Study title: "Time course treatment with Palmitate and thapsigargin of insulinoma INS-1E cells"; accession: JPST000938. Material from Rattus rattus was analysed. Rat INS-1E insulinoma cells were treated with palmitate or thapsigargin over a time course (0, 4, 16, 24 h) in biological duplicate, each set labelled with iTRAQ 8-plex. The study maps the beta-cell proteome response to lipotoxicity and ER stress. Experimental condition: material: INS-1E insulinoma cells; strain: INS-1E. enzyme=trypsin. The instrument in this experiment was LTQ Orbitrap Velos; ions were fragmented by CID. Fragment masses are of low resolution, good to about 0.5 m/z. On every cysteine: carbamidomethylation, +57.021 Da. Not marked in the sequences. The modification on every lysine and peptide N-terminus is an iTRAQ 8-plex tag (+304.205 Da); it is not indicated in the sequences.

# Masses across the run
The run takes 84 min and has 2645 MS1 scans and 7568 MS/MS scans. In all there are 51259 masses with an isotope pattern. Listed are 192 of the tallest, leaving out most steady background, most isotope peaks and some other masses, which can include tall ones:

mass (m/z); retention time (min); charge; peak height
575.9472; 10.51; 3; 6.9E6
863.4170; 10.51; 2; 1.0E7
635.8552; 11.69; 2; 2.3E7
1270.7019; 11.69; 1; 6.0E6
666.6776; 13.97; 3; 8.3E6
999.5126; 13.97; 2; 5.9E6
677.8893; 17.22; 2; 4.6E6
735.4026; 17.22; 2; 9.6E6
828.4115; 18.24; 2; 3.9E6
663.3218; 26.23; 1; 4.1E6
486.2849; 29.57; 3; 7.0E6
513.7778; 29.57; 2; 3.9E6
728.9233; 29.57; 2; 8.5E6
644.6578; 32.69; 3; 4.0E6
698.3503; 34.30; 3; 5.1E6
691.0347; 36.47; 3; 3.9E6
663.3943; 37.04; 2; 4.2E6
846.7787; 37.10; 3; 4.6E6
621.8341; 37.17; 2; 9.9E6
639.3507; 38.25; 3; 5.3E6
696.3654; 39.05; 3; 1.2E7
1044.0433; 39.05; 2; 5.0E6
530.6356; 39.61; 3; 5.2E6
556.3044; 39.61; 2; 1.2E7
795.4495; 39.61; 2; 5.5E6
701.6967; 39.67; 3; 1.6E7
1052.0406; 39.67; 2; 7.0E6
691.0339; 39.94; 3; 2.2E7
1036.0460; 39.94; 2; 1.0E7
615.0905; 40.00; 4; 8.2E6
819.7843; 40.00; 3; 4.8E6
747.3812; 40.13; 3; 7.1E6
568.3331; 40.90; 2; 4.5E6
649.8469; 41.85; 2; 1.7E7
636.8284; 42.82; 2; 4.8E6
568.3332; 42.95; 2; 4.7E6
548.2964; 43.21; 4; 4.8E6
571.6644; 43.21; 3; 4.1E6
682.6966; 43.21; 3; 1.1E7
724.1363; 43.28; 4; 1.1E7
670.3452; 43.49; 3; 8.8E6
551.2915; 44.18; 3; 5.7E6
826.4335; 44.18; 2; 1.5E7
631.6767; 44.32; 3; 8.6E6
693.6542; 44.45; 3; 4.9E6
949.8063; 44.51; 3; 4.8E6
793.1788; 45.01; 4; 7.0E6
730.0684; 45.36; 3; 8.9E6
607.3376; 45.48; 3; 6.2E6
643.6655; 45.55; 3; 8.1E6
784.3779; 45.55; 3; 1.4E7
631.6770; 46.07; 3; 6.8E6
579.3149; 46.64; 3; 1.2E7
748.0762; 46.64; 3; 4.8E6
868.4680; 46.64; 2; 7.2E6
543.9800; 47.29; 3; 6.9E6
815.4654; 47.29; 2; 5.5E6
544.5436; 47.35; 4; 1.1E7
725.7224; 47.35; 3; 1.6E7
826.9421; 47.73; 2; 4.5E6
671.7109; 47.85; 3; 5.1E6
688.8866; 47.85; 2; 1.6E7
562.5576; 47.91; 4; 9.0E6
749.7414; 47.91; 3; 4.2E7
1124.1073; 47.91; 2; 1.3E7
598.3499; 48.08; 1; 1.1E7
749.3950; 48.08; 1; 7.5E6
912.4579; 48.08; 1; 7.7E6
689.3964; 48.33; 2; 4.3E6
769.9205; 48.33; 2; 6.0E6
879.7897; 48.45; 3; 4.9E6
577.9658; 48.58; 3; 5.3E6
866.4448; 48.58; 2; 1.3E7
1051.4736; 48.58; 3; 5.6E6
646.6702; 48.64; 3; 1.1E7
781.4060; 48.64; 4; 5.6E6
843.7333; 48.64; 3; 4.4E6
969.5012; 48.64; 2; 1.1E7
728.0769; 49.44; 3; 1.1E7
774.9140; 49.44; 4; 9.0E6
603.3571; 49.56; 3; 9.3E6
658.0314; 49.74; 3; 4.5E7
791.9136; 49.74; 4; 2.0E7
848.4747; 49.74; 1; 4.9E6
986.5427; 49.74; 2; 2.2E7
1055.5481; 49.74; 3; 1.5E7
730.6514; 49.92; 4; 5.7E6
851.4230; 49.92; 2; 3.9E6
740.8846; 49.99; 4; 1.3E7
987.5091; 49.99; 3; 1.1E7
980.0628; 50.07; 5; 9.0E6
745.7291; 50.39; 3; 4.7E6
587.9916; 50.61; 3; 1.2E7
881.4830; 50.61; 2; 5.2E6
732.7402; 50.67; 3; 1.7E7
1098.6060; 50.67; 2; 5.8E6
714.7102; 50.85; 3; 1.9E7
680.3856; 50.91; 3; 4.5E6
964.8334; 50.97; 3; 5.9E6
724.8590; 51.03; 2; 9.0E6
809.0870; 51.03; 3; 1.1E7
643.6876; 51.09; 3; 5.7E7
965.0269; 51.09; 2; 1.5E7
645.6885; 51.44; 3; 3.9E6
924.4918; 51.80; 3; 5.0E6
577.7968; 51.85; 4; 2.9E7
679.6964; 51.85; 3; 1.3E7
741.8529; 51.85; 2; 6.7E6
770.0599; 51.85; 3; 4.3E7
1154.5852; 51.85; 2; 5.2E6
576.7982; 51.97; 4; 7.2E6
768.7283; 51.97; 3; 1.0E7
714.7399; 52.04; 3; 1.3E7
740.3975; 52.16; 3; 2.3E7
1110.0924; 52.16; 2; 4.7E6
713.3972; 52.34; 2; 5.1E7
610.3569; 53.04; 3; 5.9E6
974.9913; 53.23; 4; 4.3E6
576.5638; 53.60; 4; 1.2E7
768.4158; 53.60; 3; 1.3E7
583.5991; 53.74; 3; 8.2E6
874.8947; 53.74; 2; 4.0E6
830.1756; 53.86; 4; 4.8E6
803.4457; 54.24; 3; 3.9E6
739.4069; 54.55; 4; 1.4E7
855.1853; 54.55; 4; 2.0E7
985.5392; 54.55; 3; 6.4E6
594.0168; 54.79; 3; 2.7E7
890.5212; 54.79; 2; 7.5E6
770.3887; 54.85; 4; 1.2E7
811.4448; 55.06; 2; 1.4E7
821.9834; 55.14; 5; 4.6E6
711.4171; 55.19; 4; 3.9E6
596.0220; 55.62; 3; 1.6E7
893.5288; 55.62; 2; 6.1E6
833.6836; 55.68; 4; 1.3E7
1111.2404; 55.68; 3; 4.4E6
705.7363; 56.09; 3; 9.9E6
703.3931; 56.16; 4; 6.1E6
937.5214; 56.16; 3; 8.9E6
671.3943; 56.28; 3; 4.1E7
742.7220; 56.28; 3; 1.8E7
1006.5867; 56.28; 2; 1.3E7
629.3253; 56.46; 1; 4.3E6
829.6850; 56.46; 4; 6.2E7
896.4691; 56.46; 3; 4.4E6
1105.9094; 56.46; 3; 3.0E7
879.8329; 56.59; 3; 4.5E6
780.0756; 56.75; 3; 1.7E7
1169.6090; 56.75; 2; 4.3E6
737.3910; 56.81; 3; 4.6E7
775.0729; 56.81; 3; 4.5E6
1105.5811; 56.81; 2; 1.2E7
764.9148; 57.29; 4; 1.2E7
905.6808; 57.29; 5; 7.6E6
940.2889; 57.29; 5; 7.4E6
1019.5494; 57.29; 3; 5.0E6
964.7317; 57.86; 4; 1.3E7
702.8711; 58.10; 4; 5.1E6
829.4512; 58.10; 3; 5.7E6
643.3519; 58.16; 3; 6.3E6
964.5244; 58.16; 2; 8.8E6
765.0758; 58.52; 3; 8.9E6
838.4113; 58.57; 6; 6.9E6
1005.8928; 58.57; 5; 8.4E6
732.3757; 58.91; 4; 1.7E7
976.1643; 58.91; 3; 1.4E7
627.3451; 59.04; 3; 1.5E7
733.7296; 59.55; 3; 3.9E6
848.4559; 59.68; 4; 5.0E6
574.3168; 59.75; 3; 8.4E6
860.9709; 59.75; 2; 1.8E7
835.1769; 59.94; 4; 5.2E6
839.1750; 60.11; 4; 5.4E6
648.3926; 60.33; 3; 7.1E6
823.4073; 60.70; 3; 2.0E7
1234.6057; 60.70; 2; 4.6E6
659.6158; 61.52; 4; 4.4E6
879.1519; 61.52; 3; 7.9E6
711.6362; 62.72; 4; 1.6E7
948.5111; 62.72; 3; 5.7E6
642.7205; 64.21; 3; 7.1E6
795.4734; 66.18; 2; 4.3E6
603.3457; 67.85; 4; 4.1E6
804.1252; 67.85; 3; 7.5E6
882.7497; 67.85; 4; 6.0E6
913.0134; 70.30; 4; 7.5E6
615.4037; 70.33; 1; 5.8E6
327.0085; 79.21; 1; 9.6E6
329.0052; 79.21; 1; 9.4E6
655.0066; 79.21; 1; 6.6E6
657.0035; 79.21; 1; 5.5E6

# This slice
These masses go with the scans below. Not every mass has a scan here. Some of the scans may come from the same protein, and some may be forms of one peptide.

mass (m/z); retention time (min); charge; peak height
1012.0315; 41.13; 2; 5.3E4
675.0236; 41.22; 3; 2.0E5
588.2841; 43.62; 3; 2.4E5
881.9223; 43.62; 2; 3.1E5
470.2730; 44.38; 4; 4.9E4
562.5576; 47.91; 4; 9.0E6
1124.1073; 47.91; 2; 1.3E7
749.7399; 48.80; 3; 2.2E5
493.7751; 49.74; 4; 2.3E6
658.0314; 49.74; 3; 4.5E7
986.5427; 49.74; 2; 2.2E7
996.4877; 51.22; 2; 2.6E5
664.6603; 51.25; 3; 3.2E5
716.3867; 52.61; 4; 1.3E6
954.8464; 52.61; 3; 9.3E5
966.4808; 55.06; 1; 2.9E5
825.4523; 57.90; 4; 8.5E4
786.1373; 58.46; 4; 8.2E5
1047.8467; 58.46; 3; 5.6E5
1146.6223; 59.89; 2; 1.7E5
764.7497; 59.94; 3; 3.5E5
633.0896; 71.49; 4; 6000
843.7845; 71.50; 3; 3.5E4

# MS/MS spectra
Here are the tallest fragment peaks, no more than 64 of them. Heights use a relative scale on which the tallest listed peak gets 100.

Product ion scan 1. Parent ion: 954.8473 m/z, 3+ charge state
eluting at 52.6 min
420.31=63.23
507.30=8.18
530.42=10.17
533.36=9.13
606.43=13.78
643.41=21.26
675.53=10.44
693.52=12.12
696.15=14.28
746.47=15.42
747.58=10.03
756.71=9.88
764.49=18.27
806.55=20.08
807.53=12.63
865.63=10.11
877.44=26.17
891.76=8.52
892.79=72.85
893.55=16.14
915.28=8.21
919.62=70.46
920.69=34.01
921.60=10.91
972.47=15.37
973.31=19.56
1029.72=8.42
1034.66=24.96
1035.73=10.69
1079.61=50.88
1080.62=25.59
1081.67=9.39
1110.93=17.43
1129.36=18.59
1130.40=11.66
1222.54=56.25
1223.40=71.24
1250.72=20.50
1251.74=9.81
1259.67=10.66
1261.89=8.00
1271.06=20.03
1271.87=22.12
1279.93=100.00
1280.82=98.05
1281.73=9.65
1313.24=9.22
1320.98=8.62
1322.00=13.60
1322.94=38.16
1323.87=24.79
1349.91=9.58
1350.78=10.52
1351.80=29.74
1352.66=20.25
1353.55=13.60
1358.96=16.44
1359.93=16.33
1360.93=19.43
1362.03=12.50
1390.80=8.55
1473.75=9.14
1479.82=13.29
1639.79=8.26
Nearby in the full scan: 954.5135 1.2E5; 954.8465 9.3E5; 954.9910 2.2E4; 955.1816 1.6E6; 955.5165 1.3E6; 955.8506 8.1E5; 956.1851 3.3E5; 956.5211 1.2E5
Best hit: DSVSALSDKTSEDLYLQLNR (prob. 99%)
From: Motile sperm domain-containing protein 2 (Mospd2, A0A0G2K8D1, Rattus norvegicus)
Identified fragments:
420.31: b1
507.30: b2
530.42: y4
606.43: b3
643.41: y5
675.53: b4-H2O
693.52: b4
746.47: b5-H2O
756.71: b9^2+
764.49: b5
806.55: y6
807.53: y6 13C
877.44: b6
892.79: y12^2+
915.28: b12^2+
919.62: y7
920.69: y7 13C
972.47: b13^2+
1034.66: y8
1035.73: y8 13C
1079.61: b8
1080.62: b8 13C
1110.93: b15^2+
1129.36: y17^2+
1222.54: y19^2+
1250.72: y10
1251.74: y10 13C
1351.80: y11
1352.66: y11 13C

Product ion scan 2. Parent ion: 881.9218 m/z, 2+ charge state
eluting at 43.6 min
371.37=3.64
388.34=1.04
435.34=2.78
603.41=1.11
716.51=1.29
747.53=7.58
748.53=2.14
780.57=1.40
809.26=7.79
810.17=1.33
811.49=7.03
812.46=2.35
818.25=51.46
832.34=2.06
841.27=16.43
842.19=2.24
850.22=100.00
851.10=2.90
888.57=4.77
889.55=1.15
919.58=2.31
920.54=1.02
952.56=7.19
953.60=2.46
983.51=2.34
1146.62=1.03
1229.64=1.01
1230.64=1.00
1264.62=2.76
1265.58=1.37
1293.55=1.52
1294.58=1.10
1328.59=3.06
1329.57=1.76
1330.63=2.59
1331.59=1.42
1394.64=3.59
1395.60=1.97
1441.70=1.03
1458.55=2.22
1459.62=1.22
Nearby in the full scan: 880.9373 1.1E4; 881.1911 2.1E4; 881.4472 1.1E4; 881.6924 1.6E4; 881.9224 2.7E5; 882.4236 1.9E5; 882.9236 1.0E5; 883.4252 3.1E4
Best hit: TM(+15.99)NLGDFNDIM(+15.99)R (prob. 90%)
From: Trinucleotide repeat containing adaptor 6B (Tnrc6b, A0A0G2K6R0, Rattus norvegicus)
Identified fragments:
435.34: y3
811.49: y6
812.46: y6 13C
952.56: b6
953.60: b6 13C
983.51: y8
1328.59: b9
1329.57: b9 13C

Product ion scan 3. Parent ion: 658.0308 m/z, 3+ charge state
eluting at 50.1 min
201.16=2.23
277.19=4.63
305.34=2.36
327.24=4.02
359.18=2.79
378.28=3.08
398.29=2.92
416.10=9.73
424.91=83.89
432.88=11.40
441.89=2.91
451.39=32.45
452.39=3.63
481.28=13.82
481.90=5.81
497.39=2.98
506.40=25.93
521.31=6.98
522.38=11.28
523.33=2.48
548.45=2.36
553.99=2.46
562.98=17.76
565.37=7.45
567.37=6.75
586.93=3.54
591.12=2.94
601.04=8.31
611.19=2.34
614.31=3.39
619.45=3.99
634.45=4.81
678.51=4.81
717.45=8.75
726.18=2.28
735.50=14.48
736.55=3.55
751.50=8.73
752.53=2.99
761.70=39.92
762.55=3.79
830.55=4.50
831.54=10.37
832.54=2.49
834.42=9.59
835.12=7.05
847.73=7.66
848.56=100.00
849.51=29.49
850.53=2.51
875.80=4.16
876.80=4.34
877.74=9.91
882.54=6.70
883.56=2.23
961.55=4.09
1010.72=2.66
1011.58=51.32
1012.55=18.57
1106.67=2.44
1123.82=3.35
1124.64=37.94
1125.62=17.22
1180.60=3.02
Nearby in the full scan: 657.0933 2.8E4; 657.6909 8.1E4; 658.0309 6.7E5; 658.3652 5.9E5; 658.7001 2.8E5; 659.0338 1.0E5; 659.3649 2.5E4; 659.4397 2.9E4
Best hit: SEITFELPDNAK (prob. 99%)
From: Transmembrane emp24 domain-containing protein 7 (Tmed7, D3ZTX0, Rattus norvegicus)
Identified fragments:
424.91: y5^2+
451.39: y1
452.39: y1 13C
481.28: y6^2+
497.39: b6-H2O^2+
506.40: b6^2+
521.31: b2
522.38: y2
523.33: y2 13C
562.98: b7^2+
634.45: b3
735.50: b4
736.55: b4 13C
751.50: y4
761.70: b11^2+
830.55: y5-H2O
831.54: y5-NH3
832.54: y5-NH3 13C
848.56: y5
849.51: y5 13C
882.54: b5
883.56: b5 13C
961.55: y6
1011.58: b6
1012.55: b6 13C
1106.67: b7-H2O
1124.64: b7
1125.62: b7 13C

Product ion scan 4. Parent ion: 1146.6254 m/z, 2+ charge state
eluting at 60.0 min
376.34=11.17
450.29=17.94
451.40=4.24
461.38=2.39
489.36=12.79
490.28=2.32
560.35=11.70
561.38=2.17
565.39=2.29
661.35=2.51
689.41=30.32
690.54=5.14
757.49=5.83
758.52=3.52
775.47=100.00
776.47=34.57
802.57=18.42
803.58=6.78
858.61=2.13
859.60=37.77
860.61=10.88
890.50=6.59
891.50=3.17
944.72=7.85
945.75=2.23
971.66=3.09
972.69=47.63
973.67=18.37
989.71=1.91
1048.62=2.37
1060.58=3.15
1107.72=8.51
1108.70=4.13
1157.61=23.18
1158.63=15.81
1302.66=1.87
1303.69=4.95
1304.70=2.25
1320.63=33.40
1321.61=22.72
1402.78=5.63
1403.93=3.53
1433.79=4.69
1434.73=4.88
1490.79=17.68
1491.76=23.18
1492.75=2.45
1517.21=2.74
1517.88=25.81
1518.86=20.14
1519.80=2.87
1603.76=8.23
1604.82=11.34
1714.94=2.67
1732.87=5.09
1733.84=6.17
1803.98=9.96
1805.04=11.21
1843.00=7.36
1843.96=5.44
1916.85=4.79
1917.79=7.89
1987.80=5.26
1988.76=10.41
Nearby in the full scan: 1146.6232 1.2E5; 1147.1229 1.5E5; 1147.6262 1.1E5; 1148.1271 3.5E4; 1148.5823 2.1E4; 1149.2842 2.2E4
Best hit: AIAELGIYPAVDPLDSTSR (prob. 99%)
From: ATP synthase F(1) complex catalytic subunit beta, mitochondrial (Atp5f1b, P10719, Rattus norvegicus)
Identified fragments:
376.34: b1
450.29: y4
451.40: y4 13C
461.38: a2
489.36: b2
490.28: b2 13C
560.35: b3
561.38: b3 13C
565.39: y5
689.41: b4
690.54: b4 13C
757.49: y7-H2O
758.52: y7-H2O 13C
775.47: y7
776.47: y7 13C
802.57: b5
803.58: b5 13C
859.60: b6
860.61: b6 13C
890.50: y8
891.50: y8 13C
944.72: a7
971.66: y9-H2O
972.69: b7
973.67: b7 13C
1060.58: y10
1107.72: a8
1157.61: y11
1158.63: y11 13C
1302.66: y12-H2O
1320.63: y12
1321.61: y12 13C
1402.78: b11
1403.93: b11 13C
1433.79: y13
1434.73: y13 13C
1490.79: y14
1517.88: b12
1518.86: b12 13C
1603.76: y15
1714.94: y16-H2O
1732.87: y16
1733.84: y16 13C
1803.98: y17
1805.04: y17 13C
1843.00: b15
1843.96: b15 13C

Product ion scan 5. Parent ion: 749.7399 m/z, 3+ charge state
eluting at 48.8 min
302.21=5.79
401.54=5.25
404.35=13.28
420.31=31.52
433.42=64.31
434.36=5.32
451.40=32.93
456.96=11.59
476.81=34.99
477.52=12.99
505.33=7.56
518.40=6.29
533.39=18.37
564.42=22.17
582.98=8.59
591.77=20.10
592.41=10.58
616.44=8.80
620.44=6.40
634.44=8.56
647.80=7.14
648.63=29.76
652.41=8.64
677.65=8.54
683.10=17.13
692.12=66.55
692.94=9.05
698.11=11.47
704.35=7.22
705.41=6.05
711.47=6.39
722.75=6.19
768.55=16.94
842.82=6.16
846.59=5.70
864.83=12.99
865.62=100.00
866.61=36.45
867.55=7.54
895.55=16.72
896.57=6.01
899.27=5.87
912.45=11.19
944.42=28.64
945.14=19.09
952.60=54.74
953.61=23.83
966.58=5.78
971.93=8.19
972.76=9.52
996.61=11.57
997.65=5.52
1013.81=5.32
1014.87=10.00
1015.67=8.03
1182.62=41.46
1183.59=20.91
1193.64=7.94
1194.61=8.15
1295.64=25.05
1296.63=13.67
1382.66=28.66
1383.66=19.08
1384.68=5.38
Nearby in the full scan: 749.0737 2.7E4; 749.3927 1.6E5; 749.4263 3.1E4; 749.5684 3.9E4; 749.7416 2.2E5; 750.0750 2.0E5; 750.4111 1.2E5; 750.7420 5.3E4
Best hit: VTN(+0.98)GAFTGEISPGM(+15.99)IK (prob. 90%)
From: Triosephosphate isomerase (Tpi1, P48500, Rattus norvegicus)
Identified fragments:
404.35: b1
433.42: y5^2+ or y1-H2O
451.40: y1
476.81: y6^2+
505.33: b2
518.40: b8-H2O^2+
533.39: y7^2+
564.42: y2
582.98: b9-H2O^2+
591.77: b9^2+
592.41: a3
620.44: b3
648.63: b10^2+
683.10: b11-H2O^2+
692.12: b11^2+
711.47: y3
768.55: y4
865.62: y5
866.61: y5 13C
895.55: b6
896.57: b6 13C
899.27: b15^2+
952.60: y6
953.61: y6 13C
996.61: b7
997.65: b7 13C
1182.62: b9
1183.59: b9 13C
1194.61: y8
1295.64: b10
1296.63: b10 13C
1382.66: b11
1383.66: b11 13C

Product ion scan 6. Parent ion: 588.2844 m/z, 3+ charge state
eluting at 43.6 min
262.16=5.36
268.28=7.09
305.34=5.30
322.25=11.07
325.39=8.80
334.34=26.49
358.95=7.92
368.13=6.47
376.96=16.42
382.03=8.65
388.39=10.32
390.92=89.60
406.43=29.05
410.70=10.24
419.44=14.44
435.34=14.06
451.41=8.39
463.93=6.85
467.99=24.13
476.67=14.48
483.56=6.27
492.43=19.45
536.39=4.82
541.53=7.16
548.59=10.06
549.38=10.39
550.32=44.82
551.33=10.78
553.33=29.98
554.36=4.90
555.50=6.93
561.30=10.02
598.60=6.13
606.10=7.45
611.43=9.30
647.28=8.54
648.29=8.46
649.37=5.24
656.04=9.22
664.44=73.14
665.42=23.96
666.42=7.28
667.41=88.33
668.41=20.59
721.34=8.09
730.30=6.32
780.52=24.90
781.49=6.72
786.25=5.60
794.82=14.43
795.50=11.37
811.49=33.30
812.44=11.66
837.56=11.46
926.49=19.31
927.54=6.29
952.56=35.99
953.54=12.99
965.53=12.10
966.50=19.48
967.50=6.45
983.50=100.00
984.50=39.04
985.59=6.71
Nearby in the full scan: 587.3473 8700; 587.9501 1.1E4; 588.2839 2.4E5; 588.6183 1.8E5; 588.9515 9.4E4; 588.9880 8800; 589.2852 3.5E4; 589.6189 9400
The same neutral mass as scan 2, in a different charge state and at about the same time. Shared peaks include scan 2's b6, y3, y6 and y8.
Best hit: TM(+15.99)NLGDFNDIM(+15.99)R (prob. 99%)
From: Trinucleotide repeat containing adaptor 6B (Tnrc6b, A0A0G2K6R0, Rattus norvegicus)
Identified fragments:
322.25: y2
390.92: b4^2+
406.43: y6^2+ or b1
435.34: y3
463.93: y7^2+
467.99: b6-H2O^2+
492.43: y8^2+
541.53: b7-H2O^2+
550.32: y4
551.33: y4 13C
553.33: b2
554.36: b2 13C
606.10: y10^2+
656.04: b9-H2O^2+
664.44: y5
665.42: y5 13C
667.41: b3
668.41: b3 13C
721.34: b10^2+
780.52: b4
781.49: b4 13C
811.49: y6
812.44: y6 13C
837.56: b5
926.49: y7
927.54: y7 13C
952.56: b6
953.54: b6 13C
965.53: y8-H2O
966.50: y8-NH3
967.50: y8-NH3 13C
983.50: y8
984.50: y8 13C

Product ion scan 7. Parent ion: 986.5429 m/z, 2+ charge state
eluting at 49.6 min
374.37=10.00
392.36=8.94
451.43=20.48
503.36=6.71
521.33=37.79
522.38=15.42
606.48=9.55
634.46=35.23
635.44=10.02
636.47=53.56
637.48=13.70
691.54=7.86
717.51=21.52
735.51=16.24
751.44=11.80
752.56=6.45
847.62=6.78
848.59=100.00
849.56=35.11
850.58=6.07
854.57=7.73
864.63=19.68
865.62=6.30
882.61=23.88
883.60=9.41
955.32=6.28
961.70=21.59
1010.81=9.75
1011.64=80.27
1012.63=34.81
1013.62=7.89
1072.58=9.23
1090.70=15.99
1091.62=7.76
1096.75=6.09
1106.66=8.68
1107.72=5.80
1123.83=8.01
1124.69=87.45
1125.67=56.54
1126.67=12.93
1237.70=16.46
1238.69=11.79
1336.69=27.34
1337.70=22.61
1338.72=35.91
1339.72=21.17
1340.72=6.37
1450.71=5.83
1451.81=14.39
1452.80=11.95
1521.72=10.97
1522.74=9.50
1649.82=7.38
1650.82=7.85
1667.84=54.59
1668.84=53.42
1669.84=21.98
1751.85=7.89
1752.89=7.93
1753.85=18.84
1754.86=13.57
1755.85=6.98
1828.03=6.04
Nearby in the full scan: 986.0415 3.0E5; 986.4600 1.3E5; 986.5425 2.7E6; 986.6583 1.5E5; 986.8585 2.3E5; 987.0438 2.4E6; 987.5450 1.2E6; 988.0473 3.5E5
Same neutral mass as scan 3, at another charge and at about the same time. Shared peaks include that scan's b4, b5, b6, b7, y1, y4, y5 and y6.
Best hit: SEITFELPDNAK (prob. 99%)
From: Transmembrane emp24 domain-containing protein 7 (Tmed7, D3ZTX0, Rattus norvegicus)
Identified fragments:
392.36: b1
451.43: y1
503.36: b2-H2O
521.33: b2
606.48: a3
634.46: b3
635.44: b3 13C
636.47: y3
637.48: y3 13C
717.51: b4-H2O
735.51: b4
751.44: y4
752.56: y4 13C
848.59: y5
849.56: y5 13C
854.57: a5
864.63: b5-H2O
865.62: b5-H2O 13C
882.61: b5
883.60: b5 13C
961.70: y6
1011.64: b6
1012.63: b6 13C
1072.58: y7-H2O
1090.70: y7
1091.62: y7 13C
1096.75: a7
1106.66: b7-H2O
1107.72: b7-H2O 13C
1124.69: b7
1125.67: b7 13C
1237.70: y8
1238.69: y8 13C
1336.69: b9
1337.70: b9 13C
1338.72: y9
1339.72: y9 13C
1450.71: b10
1451.81: y10
1452.80: y10 13C
1521.72: b11
1522.74: b11 13C

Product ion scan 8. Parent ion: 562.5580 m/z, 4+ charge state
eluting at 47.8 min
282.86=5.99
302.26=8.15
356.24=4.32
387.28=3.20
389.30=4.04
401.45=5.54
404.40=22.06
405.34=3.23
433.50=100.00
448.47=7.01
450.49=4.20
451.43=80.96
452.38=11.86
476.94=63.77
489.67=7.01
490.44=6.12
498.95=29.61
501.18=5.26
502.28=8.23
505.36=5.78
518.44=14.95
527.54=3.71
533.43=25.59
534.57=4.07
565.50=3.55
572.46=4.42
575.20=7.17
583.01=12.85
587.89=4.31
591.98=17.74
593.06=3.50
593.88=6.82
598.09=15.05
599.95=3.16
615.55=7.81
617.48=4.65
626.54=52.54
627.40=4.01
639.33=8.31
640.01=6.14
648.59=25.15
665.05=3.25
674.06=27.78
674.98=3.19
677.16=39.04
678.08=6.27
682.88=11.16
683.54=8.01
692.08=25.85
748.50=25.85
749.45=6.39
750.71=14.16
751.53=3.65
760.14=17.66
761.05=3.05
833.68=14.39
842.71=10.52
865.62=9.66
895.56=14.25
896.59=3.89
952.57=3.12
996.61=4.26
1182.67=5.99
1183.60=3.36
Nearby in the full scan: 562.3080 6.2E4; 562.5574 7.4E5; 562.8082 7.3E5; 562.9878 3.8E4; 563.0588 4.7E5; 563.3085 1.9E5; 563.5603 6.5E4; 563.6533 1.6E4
Same neutral mass as scan 5, at another charge. The peaks in common include scan 5's b9^2+, b10^2+, b11^2+, y1, y5, y6, y6^2+ and y7^2+.
Best hit: VTN(+0.98)GAFTGEISPGM(+15.99)IK (prob. 75%); or VTN(+0.98)GAFTGEISP(+15.99)GMIK (prob. 20%)
Too few site-determining ions to place the modification firmly.
From: Triosephosphate isomerase (Tpi1, P48500, Rattus norvegicus)
Identified fragments (top candidate):
282.86: y2^2+
404.40: b1
405.34: b1 13C
433.50: y5^2+
451.43: y1
452.38: y1 13C
476.94: y6^2+
498.95: b7^2+
505.36: b2
518.44: b8-H2O^2+
527.54: b8^2+
533.43: y7^2+
583.01: b9-H2O^2+
591.98: b9^2+
598.09: y8^2+
626.54: y9^2+
639.33: b10-H2O^2+
648.59: b10^2+
677.16: y10^2+
682.88: b11-H2O^2+
692.08: b11^2+
748.50: b5
749.45: b5 13C
750.71: y11^2+
760.14: b13-H2O^2+
833.68: b14-H2O^2+
842.71: b14^2+
865.62: y5
895.56: b6
896.59: b6 13C
952.57: y6
996.61: b7
1182.67: b9
1183.60: b9 13C

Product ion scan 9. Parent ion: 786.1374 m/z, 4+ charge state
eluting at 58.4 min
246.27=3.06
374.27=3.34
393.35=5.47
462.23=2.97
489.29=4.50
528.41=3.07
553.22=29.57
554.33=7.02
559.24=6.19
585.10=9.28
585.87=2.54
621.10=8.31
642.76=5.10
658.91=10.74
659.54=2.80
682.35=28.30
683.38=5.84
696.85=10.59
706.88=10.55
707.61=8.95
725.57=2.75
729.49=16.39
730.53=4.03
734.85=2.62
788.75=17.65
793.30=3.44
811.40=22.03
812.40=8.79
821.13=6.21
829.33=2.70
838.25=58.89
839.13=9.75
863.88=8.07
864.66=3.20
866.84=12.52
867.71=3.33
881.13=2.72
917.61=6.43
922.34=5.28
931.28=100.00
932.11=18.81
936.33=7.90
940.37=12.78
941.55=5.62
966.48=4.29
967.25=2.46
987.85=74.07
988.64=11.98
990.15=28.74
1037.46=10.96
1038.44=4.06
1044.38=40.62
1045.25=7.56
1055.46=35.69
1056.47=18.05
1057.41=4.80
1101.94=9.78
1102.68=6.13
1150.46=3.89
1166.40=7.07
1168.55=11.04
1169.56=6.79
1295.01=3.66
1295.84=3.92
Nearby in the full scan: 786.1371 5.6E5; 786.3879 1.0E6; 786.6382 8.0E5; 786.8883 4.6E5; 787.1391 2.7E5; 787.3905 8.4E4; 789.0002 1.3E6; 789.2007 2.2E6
Best hit: KGEFVNEYVGELIDEEECM(+15.99)AR (prob. 99%)
From: Nuclear receptor binding SET domain protein 2 (Nsd2, D4A9J4, Rattus norvegicus)
Identified fragments:
246.27: y2
393.35: y3
528.41: y8^2+
553.22: y4
554.33: y4 13C
585.10: y9^2+
682.35: y5
683.38: y5 13C
696.85: y11-H2O^2+
706.88: b7^2+
788.75: b8^2+
793.30: y6-H2O
811.40: y6
812.40: y6 13C
838.25: b9^2+
866.84: b10^2+
931.28: b11^2+
940.37: y7
941.55: y7 13C
987.85: b12^2+
1037.46: y8-H2O
1044.38: b13^2+
1055.46: y8
1056.47: y8 13C
1101.94: b14^2+
1150.46: y9-H2O
1168.55: y9
1169.56: y9 13C

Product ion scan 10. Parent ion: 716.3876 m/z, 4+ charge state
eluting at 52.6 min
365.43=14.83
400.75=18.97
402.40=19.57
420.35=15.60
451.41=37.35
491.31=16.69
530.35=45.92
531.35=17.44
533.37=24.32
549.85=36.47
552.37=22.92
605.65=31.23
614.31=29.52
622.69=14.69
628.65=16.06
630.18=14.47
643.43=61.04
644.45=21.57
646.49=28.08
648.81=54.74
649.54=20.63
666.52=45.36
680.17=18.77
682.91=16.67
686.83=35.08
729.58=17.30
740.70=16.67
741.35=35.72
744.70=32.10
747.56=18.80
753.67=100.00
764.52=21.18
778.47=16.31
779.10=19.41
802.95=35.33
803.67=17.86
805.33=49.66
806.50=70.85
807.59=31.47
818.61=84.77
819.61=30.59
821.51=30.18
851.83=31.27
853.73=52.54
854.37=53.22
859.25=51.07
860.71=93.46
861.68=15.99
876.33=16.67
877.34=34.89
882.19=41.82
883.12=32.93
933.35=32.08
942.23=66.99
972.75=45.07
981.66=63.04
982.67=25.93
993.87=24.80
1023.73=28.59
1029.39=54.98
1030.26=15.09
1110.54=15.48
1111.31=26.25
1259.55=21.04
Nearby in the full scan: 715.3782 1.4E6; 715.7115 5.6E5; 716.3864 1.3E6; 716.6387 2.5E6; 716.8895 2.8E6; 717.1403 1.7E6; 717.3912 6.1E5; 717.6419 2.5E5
Same neutral mass as scan 1, in a different charge state and at about the same time. Shared peaks include that scan's b1, b5, b6, b13^2+, b15^2+, y4, y5 and y6.
Best hit: DSVSALSDKTSEDLYLQLNR (prob. 90%)
From: Motile sperm domain-containing protein 2 (Mospd2, A0A0G2K8D1, Rattus norvegicus)
Identified fragments:
402.40: y3
420.35: b1
530.35: y4
531.35: y4 13C
643.43: y5
644.45: y5 13C
764.52: b5
806.50: y6
807.59: y6 13C
877.34: b6
972.75: b13^2+
993.87: y14^2+
1029.39: b14^2+
1110.54: b15^2+

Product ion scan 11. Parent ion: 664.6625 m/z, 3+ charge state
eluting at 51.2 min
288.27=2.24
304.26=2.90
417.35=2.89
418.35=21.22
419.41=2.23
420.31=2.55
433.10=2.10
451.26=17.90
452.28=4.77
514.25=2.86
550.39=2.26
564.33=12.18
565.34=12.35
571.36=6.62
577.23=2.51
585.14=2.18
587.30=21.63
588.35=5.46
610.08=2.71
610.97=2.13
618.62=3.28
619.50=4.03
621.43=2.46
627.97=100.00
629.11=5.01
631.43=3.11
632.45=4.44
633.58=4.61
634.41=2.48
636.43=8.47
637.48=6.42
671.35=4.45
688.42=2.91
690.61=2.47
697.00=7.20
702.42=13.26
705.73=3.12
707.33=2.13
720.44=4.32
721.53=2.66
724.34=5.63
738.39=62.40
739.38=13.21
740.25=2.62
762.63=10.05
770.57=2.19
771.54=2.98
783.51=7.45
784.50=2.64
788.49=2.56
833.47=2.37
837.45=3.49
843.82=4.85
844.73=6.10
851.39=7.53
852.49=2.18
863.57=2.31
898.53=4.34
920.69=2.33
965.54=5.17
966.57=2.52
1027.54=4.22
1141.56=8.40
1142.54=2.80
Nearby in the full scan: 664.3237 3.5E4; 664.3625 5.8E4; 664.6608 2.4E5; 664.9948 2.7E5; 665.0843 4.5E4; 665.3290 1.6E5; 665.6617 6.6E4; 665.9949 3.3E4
Best hit: IFAM(+15.99)DENLSSIM(+15.99)ER (prob. 99%)
From: Ubiquitin carboxyl-terminal hydrolase 15 (Usp15, Q9R085, Rattus norvegicus)
Identified fragments:
304.26: y2
418.35: b1
419.41: b1 13C
451.26: y3
452.28: y3 13C
564.33: y4
565.34: b2
571.36: b7^2+
627.97: b8^2+
636.43: b3
671.35: b9^2+
738.39: y6
739.38: y6 13C
762.63: b11-H2O^2+
783.51: b4
784.50: b4 13C
833.47: y7-H2O
851.39: y7
852.49: y7 13C
898.53: b5
965.54: y8
966.57: y8 13C
1027.54: b6
1141.56: b7
1142.54: b7 13C

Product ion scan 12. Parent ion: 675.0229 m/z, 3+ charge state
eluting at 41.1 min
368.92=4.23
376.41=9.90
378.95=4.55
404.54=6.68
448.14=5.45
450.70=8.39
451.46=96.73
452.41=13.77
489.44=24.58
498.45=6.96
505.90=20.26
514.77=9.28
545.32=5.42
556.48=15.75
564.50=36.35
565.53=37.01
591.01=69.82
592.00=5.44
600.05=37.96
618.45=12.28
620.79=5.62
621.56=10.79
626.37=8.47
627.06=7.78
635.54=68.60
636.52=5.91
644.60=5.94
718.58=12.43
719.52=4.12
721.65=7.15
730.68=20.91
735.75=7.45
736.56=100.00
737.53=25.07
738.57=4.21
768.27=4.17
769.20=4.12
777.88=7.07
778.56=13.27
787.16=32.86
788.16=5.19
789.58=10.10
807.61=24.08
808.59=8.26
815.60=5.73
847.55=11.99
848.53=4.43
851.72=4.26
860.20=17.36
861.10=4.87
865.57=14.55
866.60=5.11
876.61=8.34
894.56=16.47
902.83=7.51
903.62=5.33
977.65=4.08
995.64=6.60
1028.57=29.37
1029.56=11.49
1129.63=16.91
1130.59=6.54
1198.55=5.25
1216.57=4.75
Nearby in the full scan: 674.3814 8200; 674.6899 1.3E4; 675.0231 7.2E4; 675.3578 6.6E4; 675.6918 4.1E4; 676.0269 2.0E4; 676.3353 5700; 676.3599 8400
Best hit: AIECSYTSADGLK (prob. 99%)
From: 7-dehydrocholesterol reductase (Dhcr7, Q9Z2Z8, Rattus norvegicus)
Identified fragments:
368.92: y4^2+
376.41: b1
404.54: y5^2+
451.46: y1
452.41: y1 13C
489.44: b2
498.45: y7^2+
505.90: b6-H2O^2+
514.77: b6^2+
556.48: b7-H2O^2+
564.50: y2
565.53: b7^2+
600.05: b8-H2O^2+
618.45: b3
621.56: y3
635.54: b9-H2O^2+
644.60: b9^2+
718.58: y4-H2O
730.68: b11^2+
736.56: y4
737.53: y4 13C
778.56: b4
787.16: b12^2+
789.58: y5-H2O
807.61: y5
808.59: y5 13C
815.60: y12-H2O^2+
847.55: b5-H2O
848.53: b5-H2O 13C
865.57: b5
866.60: b5 13C
876.61: y6-H2O
894.56: y6
977.65: y7-H2O
995.64: y7
1028.57: b6
1029.56: b6 13C
1129.63: b7
1130.59: b7 13C
1216.57: b8

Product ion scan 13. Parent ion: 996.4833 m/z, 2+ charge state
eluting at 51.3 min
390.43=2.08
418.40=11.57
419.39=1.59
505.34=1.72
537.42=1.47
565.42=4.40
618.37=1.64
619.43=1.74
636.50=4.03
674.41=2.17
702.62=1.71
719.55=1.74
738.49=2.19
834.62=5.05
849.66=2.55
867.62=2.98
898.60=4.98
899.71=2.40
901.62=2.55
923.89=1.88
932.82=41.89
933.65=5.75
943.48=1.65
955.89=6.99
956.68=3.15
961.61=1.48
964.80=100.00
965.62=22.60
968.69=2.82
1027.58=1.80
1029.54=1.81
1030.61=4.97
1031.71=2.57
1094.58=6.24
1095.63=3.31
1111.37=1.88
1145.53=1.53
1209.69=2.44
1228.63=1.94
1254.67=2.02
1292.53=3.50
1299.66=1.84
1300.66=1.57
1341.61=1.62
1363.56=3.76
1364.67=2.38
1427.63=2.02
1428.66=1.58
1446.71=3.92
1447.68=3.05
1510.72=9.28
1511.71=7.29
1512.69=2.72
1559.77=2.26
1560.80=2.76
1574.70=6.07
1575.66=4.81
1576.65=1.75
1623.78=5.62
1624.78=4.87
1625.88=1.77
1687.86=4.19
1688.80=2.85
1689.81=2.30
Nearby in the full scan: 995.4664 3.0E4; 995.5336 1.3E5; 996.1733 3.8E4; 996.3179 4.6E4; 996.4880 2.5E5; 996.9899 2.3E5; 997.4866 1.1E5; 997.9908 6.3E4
The same neutral mass as scan 11, at another charge and at about the same time. Recurring here: scan 11's b1, b2, b3, b5, b6 and y6.
Best hit: IFAM(+15.99)DENLSSIM(+15.99)ER (prob. 99%)
From: Ubiquitin carboxyl-terminal hydrolase 15 (Usp15, Q9R085, Rattus norvegicus)
Identified fragments:
390.43: a1
418.40: b1
419.39: b1 13C
537.42: a2
565.42: b2
636.50: b3
738.49: y6
898.60: b5
899.71: b5 13C
1027.58: b6
1094.58: y9
1095.63: y9 13C
1209.69: y10
1254.67: b8
1427.63: y12
1574.70: y13
1575.66: y13 13C

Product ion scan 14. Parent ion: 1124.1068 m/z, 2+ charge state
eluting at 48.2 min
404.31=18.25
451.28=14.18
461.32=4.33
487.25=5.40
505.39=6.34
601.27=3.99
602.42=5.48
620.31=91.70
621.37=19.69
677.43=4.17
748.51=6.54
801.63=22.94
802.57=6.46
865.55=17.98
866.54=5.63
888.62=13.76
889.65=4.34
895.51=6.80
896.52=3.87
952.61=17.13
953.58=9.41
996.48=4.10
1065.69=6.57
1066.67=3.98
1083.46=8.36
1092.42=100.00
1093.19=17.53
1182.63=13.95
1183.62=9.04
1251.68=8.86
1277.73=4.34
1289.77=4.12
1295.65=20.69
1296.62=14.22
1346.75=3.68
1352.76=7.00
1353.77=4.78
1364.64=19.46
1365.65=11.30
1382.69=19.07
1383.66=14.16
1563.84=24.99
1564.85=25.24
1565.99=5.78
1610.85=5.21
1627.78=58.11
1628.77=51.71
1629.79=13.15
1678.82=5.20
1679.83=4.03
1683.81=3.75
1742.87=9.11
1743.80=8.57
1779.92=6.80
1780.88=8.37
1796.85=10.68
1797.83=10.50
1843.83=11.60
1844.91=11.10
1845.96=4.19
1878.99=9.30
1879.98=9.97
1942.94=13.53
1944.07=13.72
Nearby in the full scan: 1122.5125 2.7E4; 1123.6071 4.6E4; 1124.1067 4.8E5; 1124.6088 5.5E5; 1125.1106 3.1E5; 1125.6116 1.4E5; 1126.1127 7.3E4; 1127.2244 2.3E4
Same neutral mass as scan 5, at another charge. A modification may sit on another residue here, which would move the fragments between the two sites. The peaks in common include scan 5's b6, b7, b9, b10, b11, y1, y5 and y6.
Best hit: VTN(+0.98)GAFTGEISP(+15.99)GMIK (prob. 80%); or VTN(+0.98)GAFTGEISPGM(+15.99)IK (prob. 20%)
Too few site-determining ions to place the modification firmly.
From: Triosephosphate isomerase (Tpi1, P48500, Rattus norvegicus)
Identified fragments (top candidate):
404.31: b1
451.28: y1
487.25: b2-H2O
505.39: b2
602.42: b3-H2O
620.31: b3
621.37: b3 13C
748.51: b5
865.55: y5
866.54: y5 13C
895.51: b6
896.52: b6 13C
952.61: y6
953.58: y6 13C
996.48: b7
1065.69: y7
1066.67: y7 13C
1182.63: b9
1183.62: b9 13C
1251.68: y9
1277.73: b10-H2O
1295.65: b10
1296.62: b10 13C
1352.76: y10
1353.77: y10 13C
1364.64: b11-H2O
1382.69: b11
1383.66: b11 13C
1610.85: y13-NH3
1627.78: y13
1628.77: y13 13C
1683.81: b14
1742.87: y14
1743.80: y14 13C
1779.92: b15-NH3
1780.88: b15-NH3 13C
1796.85: b15
1797.83: b15 13C
1843.83: y15
1844.91: y15 13C

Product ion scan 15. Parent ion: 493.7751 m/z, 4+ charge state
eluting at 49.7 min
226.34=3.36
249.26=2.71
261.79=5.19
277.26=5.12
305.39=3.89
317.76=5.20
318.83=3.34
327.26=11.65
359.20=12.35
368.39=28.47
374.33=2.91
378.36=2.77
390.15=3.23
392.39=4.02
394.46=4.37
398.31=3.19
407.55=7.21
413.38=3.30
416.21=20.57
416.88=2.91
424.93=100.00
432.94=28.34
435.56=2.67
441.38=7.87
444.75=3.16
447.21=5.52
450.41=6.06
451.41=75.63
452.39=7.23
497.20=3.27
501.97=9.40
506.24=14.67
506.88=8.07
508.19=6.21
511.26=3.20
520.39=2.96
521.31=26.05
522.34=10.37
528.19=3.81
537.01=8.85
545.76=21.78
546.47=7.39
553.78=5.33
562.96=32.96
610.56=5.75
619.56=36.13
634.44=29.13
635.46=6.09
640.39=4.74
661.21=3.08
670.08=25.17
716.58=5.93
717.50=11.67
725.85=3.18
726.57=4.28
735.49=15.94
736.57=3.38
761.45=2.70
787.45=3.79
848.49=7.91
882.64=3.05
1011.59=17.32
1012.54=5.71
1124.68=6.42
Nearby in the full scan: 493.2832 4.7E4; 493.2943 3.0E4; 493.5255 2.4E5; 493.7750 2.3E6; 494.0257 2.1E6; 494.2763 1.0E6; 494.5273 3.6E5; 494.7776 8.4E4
Same neutral mass as scan 7, at another charge and at about the same time. Recurring here: scan 7's b2, b3, b4, b5, b6, b7, y1 and y5.
Best hit: SEITFELPDNAK (prob. 99%)
From: Transmembrane emp24 domain-containing protein 7 (Tmed7, D3ZTX0, Rattus norvegicus)
Identified fragments:
368.39: b4^2+
392.39: b1
424.93: y5^2+
451.41: y1
452.39: y1 13C
506.24: b6^2+
521.31: b2
537.01: y7-H2O^2+
545.76: y7^2+
562.96: b7^2+
619.56: y8^2+
634.44: b3
635.46: b3 13C
670.08: y9^2+
717.50: b4-H2O or y10-H2O^2+
735.49: b4
736.57: b4 13C
761.45: b11^2+
848.49: y5
882.64: b5
1011.59: b6
1012.54: b6 13C
1124.68: b7

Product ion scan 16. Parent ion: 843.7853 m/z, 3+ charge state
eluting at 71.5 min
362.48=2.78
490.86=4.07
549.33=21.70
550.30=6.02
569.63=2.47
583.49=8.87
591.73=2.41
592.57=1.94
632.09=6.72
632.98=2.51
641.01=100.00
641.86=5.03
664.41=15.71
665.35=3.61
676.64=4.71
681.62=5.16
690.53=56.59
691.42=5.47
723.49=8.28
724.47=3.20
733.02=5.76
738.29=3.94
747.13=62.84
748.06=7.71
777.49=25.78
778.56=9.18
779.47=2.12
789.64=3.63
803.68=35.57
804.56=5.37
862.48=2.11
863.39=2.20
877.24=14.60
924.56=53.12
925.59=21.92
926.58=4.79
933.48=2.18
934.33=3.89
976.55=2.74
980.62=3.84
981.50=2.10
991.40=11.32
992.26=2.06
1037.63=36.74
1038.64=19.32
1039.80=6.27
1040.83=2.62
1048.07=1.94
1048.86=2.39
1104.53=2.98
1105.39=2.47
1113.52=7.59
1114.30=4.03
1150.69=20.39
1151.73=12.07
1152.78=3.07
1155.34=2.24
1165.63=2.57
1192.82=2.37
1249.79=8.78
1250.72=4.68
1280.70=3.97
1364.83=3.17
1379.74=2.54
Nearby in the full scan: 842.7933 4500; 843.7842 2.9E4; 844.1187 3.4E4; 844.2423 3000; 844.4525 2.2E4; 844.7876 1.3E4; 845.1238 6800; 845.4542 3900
Best hit: FRDQEGQDVLLFIDNIFR (prob. 99%)
From: ATP synthase F(1) complex catalytic subunit beta, mitochondrial (Atp5f1b, P10719, Rattus norvegicus)
Identified fragments:
490.86: b5^2+
549.33: y4
550.30: y4 13C
583.49: b7^2+
641.01: b8^2+
664.41: y5
665.35: y5 13C
690.53: b9^2+
723.49: b3
724.47: b3 13C
747.13: y12^2+ or b10^2+
777.49: y6
778.56: y6 13C
803.68: b11^2+
877.24: b12^2+
924.56: y7
925.59: y7 13C
933.48: b13^2+
980.62: b5
981.50: b5 13C
991.40: b14^2+
1037.63: y8 or b6
1150.69: y9
1151.73: y9 13C
1165.63: b7
1249.79: y10
1250.72: y10 13C
1280.70: b8
1364.83: y11
1379.74: b9

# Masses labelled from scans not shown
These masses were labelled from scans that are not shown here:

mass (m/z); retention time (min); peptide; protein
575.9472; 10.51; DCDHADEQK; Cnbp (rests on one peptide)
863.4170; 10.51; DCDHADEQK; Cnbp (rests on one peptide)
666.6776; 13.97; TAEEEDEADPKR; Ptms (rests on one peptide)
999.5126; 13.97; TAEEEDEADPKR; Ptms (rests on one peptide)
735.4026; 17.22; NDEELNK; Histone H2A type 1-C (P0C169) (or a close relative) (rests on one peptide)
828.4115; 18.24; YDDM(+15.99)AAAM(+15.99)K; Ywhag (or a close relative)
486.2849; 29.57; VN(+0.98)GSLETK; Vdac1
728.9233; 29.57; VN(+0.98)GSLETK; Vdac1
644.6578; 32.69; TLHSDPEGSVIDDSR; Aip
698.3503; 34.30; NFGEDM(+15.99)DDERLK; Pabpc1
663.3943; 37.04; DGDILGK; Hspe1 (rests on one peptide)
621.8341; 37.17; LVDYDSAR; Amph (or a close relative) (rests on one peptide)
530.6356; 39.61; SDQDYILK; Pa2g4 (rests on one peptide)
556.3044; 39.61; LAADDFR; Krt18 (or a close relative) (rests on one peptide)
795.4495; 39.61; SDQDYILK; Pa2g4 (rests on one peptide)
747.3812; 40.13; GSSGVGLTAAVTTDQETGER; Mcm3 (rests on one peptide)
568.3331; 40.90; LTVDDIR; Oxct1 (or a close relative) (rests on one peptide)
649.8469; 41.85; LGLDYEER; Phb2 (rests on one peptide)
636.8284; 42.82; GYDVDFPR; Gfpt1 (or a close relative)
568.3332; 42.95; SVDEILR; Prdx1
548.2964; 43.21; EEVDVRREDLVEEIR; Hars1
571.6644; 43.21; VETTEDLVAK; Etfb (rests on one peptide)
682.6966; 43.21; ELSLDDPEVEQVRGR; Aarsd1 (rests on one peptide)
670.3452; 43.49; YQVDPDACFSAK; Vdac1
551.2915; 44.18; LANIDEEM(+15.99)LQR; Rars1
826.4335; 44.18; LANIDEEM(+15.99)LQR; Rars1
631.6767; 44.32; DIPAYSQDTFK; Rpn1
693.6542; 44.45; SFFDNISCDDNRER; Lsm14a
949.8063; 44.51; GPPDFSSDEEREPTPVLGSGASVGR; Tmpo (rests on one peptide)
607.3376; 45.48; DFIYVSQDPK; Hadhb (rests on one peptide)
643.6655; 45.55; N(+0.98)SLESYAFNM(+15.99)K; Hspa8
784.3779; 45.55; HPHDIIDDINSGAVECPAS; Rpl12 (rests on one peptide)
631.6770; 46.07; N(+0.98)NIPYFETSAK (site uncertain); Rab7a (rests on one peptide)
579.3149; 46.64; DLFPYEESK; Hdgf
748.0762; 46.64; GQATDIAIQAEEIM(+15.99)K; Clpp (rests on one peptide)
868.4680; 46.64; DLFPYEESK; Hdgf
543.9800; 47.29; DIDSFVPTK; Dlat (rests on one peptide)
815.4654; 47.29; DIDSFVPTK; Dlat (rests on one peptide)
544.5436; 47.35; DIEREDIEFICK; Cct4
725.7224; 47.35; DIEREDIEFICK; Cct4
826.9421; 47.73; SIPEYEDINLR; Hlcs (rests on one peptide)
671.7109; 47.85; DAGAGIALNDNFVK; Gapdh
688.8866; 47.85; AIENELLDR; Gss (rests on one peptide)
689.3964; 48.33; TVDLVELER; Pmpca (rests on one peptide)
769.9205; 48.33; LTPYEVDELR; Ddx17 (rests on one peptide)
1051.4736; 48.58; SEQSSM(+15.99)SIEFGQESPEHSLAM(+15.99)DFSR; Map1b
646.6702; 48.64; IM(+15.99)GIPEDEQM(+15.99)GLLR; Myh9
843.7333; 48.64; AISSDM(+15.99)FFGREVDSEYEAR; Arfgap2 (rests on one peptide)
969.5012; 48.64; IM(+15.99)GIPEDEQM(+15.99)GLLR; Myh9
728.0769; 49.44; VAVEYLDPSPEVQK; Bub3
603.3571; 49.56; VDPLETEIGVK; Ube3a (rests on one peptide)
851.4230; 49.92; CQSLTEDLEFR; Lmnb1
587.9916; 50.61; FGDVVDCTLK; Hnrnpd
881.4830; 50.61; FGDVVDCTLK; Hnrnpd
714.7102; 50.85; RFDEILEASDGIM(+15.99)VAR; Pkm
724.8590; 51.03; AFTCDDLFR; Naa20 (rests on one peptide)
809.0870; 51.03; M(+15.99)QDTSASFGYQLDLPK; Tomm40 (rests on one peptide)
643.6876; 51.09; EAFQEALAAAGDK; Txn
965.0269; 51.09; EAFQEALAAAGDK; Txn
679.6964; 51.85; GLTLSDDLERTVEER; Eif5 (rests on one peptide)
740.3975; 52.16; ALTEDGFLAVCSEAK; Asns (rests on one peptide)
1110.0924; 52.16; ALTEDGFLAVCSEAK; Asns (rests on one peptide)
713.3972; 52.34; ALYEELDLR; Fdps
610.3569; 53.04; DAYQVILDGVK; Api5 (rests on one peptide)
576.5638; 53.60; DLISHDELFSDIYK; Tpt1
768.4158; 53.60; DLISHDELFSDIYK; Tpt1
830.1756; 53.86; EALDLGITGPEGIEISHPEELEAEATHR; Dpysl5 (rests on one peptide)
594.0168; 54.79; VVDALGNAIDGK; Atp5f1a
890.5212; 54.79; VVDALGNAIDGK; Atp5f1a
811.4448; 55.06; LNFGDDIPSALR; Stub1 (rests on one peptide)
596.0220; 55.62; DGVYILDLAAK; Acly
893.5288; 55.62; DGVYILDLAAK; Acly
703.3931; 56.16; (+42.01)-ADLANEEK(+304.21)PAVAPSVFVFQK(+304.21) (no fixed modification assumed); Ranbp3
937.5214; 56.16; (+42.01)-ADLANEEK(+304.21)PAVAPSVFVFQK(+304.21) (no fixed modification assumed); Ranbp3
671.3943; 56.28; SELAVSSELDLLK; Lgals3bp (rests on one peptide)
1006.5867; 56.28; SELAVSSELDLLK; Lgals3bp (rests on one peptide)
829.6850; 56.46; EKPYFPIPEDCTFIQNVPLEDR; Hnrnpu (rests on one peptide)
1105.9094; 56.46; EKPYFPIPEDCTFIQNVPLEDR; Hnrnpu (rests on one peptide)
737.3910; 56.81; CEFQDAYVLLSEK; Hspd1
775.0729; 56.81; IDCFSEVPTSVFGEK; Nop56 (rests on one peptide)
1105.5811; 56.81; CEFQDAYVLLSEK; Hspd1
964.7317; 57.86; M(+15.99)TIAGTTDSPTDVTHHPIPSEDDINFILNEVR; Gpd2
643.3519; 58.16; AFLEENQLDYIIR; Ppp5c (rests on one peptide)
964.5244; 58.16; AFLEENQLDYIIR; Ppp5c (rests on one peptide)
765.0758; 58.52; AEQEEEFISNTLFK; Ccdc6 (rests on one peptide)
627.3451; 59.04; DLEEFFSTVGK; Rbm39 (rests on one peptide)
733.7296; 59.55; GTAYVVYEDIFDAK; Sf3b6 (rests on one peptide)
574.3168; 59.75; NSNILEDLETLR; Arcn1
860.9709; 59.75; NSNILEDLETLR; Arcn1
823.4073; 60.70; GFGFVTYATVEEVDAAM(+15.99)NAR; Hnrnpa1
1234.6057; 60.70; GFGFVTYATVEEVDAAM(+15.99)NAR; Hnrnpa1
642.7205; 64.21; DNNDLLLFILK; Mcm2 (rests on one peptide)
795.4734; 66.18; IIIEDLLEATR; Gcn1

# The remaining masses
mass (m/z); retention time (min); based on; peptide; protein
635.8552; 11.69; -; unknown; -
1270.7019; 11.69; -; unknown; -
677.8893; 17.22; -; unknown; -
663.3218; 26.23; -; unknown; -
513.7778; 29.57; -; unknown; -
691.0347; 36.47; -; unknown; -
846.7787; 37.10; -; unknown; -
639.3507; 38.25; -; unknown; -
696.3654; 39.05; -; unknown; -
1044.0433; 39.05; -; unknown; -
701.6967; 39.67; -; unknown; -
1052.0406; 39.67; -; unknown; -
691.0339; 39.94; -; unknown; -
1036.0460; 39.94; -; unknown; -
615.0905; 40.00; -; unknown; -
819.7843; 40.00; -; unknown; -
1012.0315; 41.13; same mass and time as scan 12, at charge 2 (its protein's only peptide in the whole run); AIECSYTSADGLK; Dhcr7 (rests on one peptide)
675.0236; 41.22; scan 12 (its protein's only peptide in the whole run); AIECSYTSADGLK; Dhcr7 (rests on one peptide)
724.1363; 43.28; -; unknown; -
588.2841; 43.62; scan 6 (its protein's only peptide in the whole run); TM(+15.99)NLGDFNDIM(+15.99)R; Tnrc6b (rests on one peptide)
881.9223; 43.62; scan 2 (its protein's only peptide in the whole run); TM(+15.99)NLGDFNDIM(+15.99)R; Tnrc6b (rests on one peptide)
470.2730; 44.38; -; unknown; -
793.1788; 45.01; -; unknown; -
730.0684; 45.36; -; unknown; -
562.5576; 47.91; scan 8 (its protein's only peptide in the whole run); VTN(+0.98)GAFTGEISPGM(+15.99)IK (site uncertain); Tpi1 (rests on one peptide)
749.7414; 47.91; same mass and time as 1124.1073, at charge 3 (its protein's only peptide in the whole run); VTN(+0.98)GAFTGEISP(+15.99)GMIK (site uncertain); Tpi1 (rests on one peptide)
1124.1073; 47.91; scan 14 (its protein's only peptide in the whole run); VTN(+0.98)GAFTGEISP(+15.99)GMIK (site uncertain); Tpi1 (rests on one peptide)
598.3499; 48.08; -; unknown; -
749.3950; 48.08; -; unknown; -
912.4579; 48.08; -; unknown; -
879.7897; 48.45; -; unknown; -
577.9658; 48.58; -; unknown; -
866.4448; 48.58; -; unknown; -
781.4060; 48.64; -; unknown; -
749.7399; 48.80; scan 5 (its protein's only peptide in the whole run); VTN(+0.98)GAFTGEISPGM(+15.99)IK; Tpi1 (rests on one peptide)
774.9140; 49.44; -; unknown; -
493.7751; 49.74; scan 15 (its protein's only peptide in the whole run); SEITFELPDNAK; Tmed7 (rests on one peptide)
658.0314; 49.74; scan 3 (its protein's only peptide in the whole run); SEITFELPDNAK; Tmed7 (rests on one peptide)
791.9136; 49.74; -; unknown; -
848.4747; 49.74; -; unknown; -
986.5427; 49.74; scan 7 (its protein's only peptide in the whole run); SEITFELPDNAK; Tmed7 (rests on one peptide)
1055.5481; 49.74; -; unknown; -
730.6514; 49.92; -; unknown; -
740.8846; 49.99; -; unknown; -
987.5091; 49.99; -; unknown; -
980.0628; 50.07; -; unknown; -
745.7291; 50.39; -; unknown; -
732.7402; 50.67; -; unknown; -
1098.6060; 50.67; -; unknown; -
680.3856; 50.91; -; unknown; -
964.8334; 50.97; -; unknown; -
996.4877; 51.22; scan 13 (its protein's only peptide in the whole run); IFAM(+15.99)DENLSSIM(+15.99)ER; Usp15 (rests on one peptide)
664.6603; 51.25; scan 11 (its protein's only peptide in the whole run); IFAM(+15.99)DENLSSIM(+15.99)ER; Usp15 (rests on one peptide)
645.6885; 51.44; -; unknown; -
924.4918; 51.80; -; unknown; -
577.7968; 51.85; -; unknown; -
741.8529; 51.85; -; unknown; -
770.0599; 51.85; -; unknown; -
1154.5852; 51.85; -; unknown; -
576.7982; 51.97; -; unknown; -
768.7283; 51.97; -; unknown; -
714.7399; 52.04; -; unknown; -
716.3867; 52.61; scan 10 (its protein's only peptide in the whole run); DSVSALSDKTSEDLYLQLNR; Mospd2 (rests on one peptide)
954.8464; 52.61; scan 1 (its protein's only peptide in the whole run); DSVSALSDKTSEDLYLQLNR; Mospd2 (rests on one peptide)
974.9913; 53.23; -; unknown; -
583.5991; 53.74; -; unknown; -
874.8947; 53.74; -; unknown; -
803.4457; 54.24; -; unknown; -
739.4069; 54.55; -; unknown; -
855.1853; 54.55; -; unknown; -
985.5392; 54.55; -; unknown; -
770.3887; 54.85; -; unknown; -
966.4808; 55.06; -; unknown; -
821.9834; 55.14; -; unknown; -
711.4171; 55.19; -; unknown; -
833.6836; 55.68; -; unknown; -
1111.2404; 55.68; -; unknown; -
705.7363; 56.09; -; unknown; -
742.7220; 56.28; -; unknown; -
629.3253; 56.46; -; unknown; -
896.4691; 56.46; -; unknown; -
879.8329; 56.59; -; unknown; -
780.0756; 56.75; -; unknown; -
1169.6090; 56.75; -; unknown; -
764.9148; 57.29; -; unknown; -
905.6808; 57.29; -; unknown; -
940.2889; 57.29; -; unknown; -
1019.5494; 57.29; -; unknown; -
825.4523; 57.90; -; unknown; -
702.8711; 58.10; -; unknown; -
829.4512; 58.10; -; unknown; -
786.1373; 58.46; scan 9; KGEFVNEYVGELIDEEECM(+15.99)AR; Nsd2
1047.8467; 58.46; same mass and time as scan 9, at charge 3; KGEFVNEYVGELIDEEECM(+15.99)AR; Nsd2
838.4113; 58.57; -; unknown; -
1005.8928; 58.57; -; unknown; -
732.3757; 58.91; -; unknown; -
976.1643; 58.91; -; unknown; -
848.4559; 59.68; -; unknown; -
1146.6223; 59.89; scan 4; AIAELGIYPAVDPLDSTSR; Atp5f1b
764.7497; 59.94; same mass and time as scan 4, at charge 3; AIAELGIYPAVDPLDSTSR; Atp5f1b
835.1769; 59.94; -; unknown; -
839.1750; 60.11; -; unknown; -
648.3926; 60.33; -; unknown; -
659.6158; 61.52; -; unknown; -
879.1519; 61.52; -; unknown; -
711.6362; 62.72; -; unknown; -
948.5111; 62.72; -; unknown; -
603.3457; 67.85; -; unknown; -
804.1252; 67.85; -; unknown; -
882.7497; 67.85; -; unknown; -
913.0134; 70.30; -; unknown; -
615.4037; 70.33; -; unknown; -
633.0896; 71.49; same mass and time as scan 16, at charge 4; FRDQEGQDVLLFIDNIFR; Atp5f1b
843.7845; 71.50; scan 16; FRDQEGQDVLLFIDNIFR; Atp5f1b
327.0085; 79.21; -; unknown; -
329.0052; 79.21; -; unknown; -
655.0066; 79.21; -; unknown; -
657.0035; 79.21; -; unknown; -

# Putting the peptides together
- Scans 4 and 16: 2 peptides of ATP synthase F(1) complex catalytic subunit beta, mitochondrial (Atp5f1b, P10719, Rattus norvegicus). These scans cover residues 293-310 and 388-406 of its 529 residues.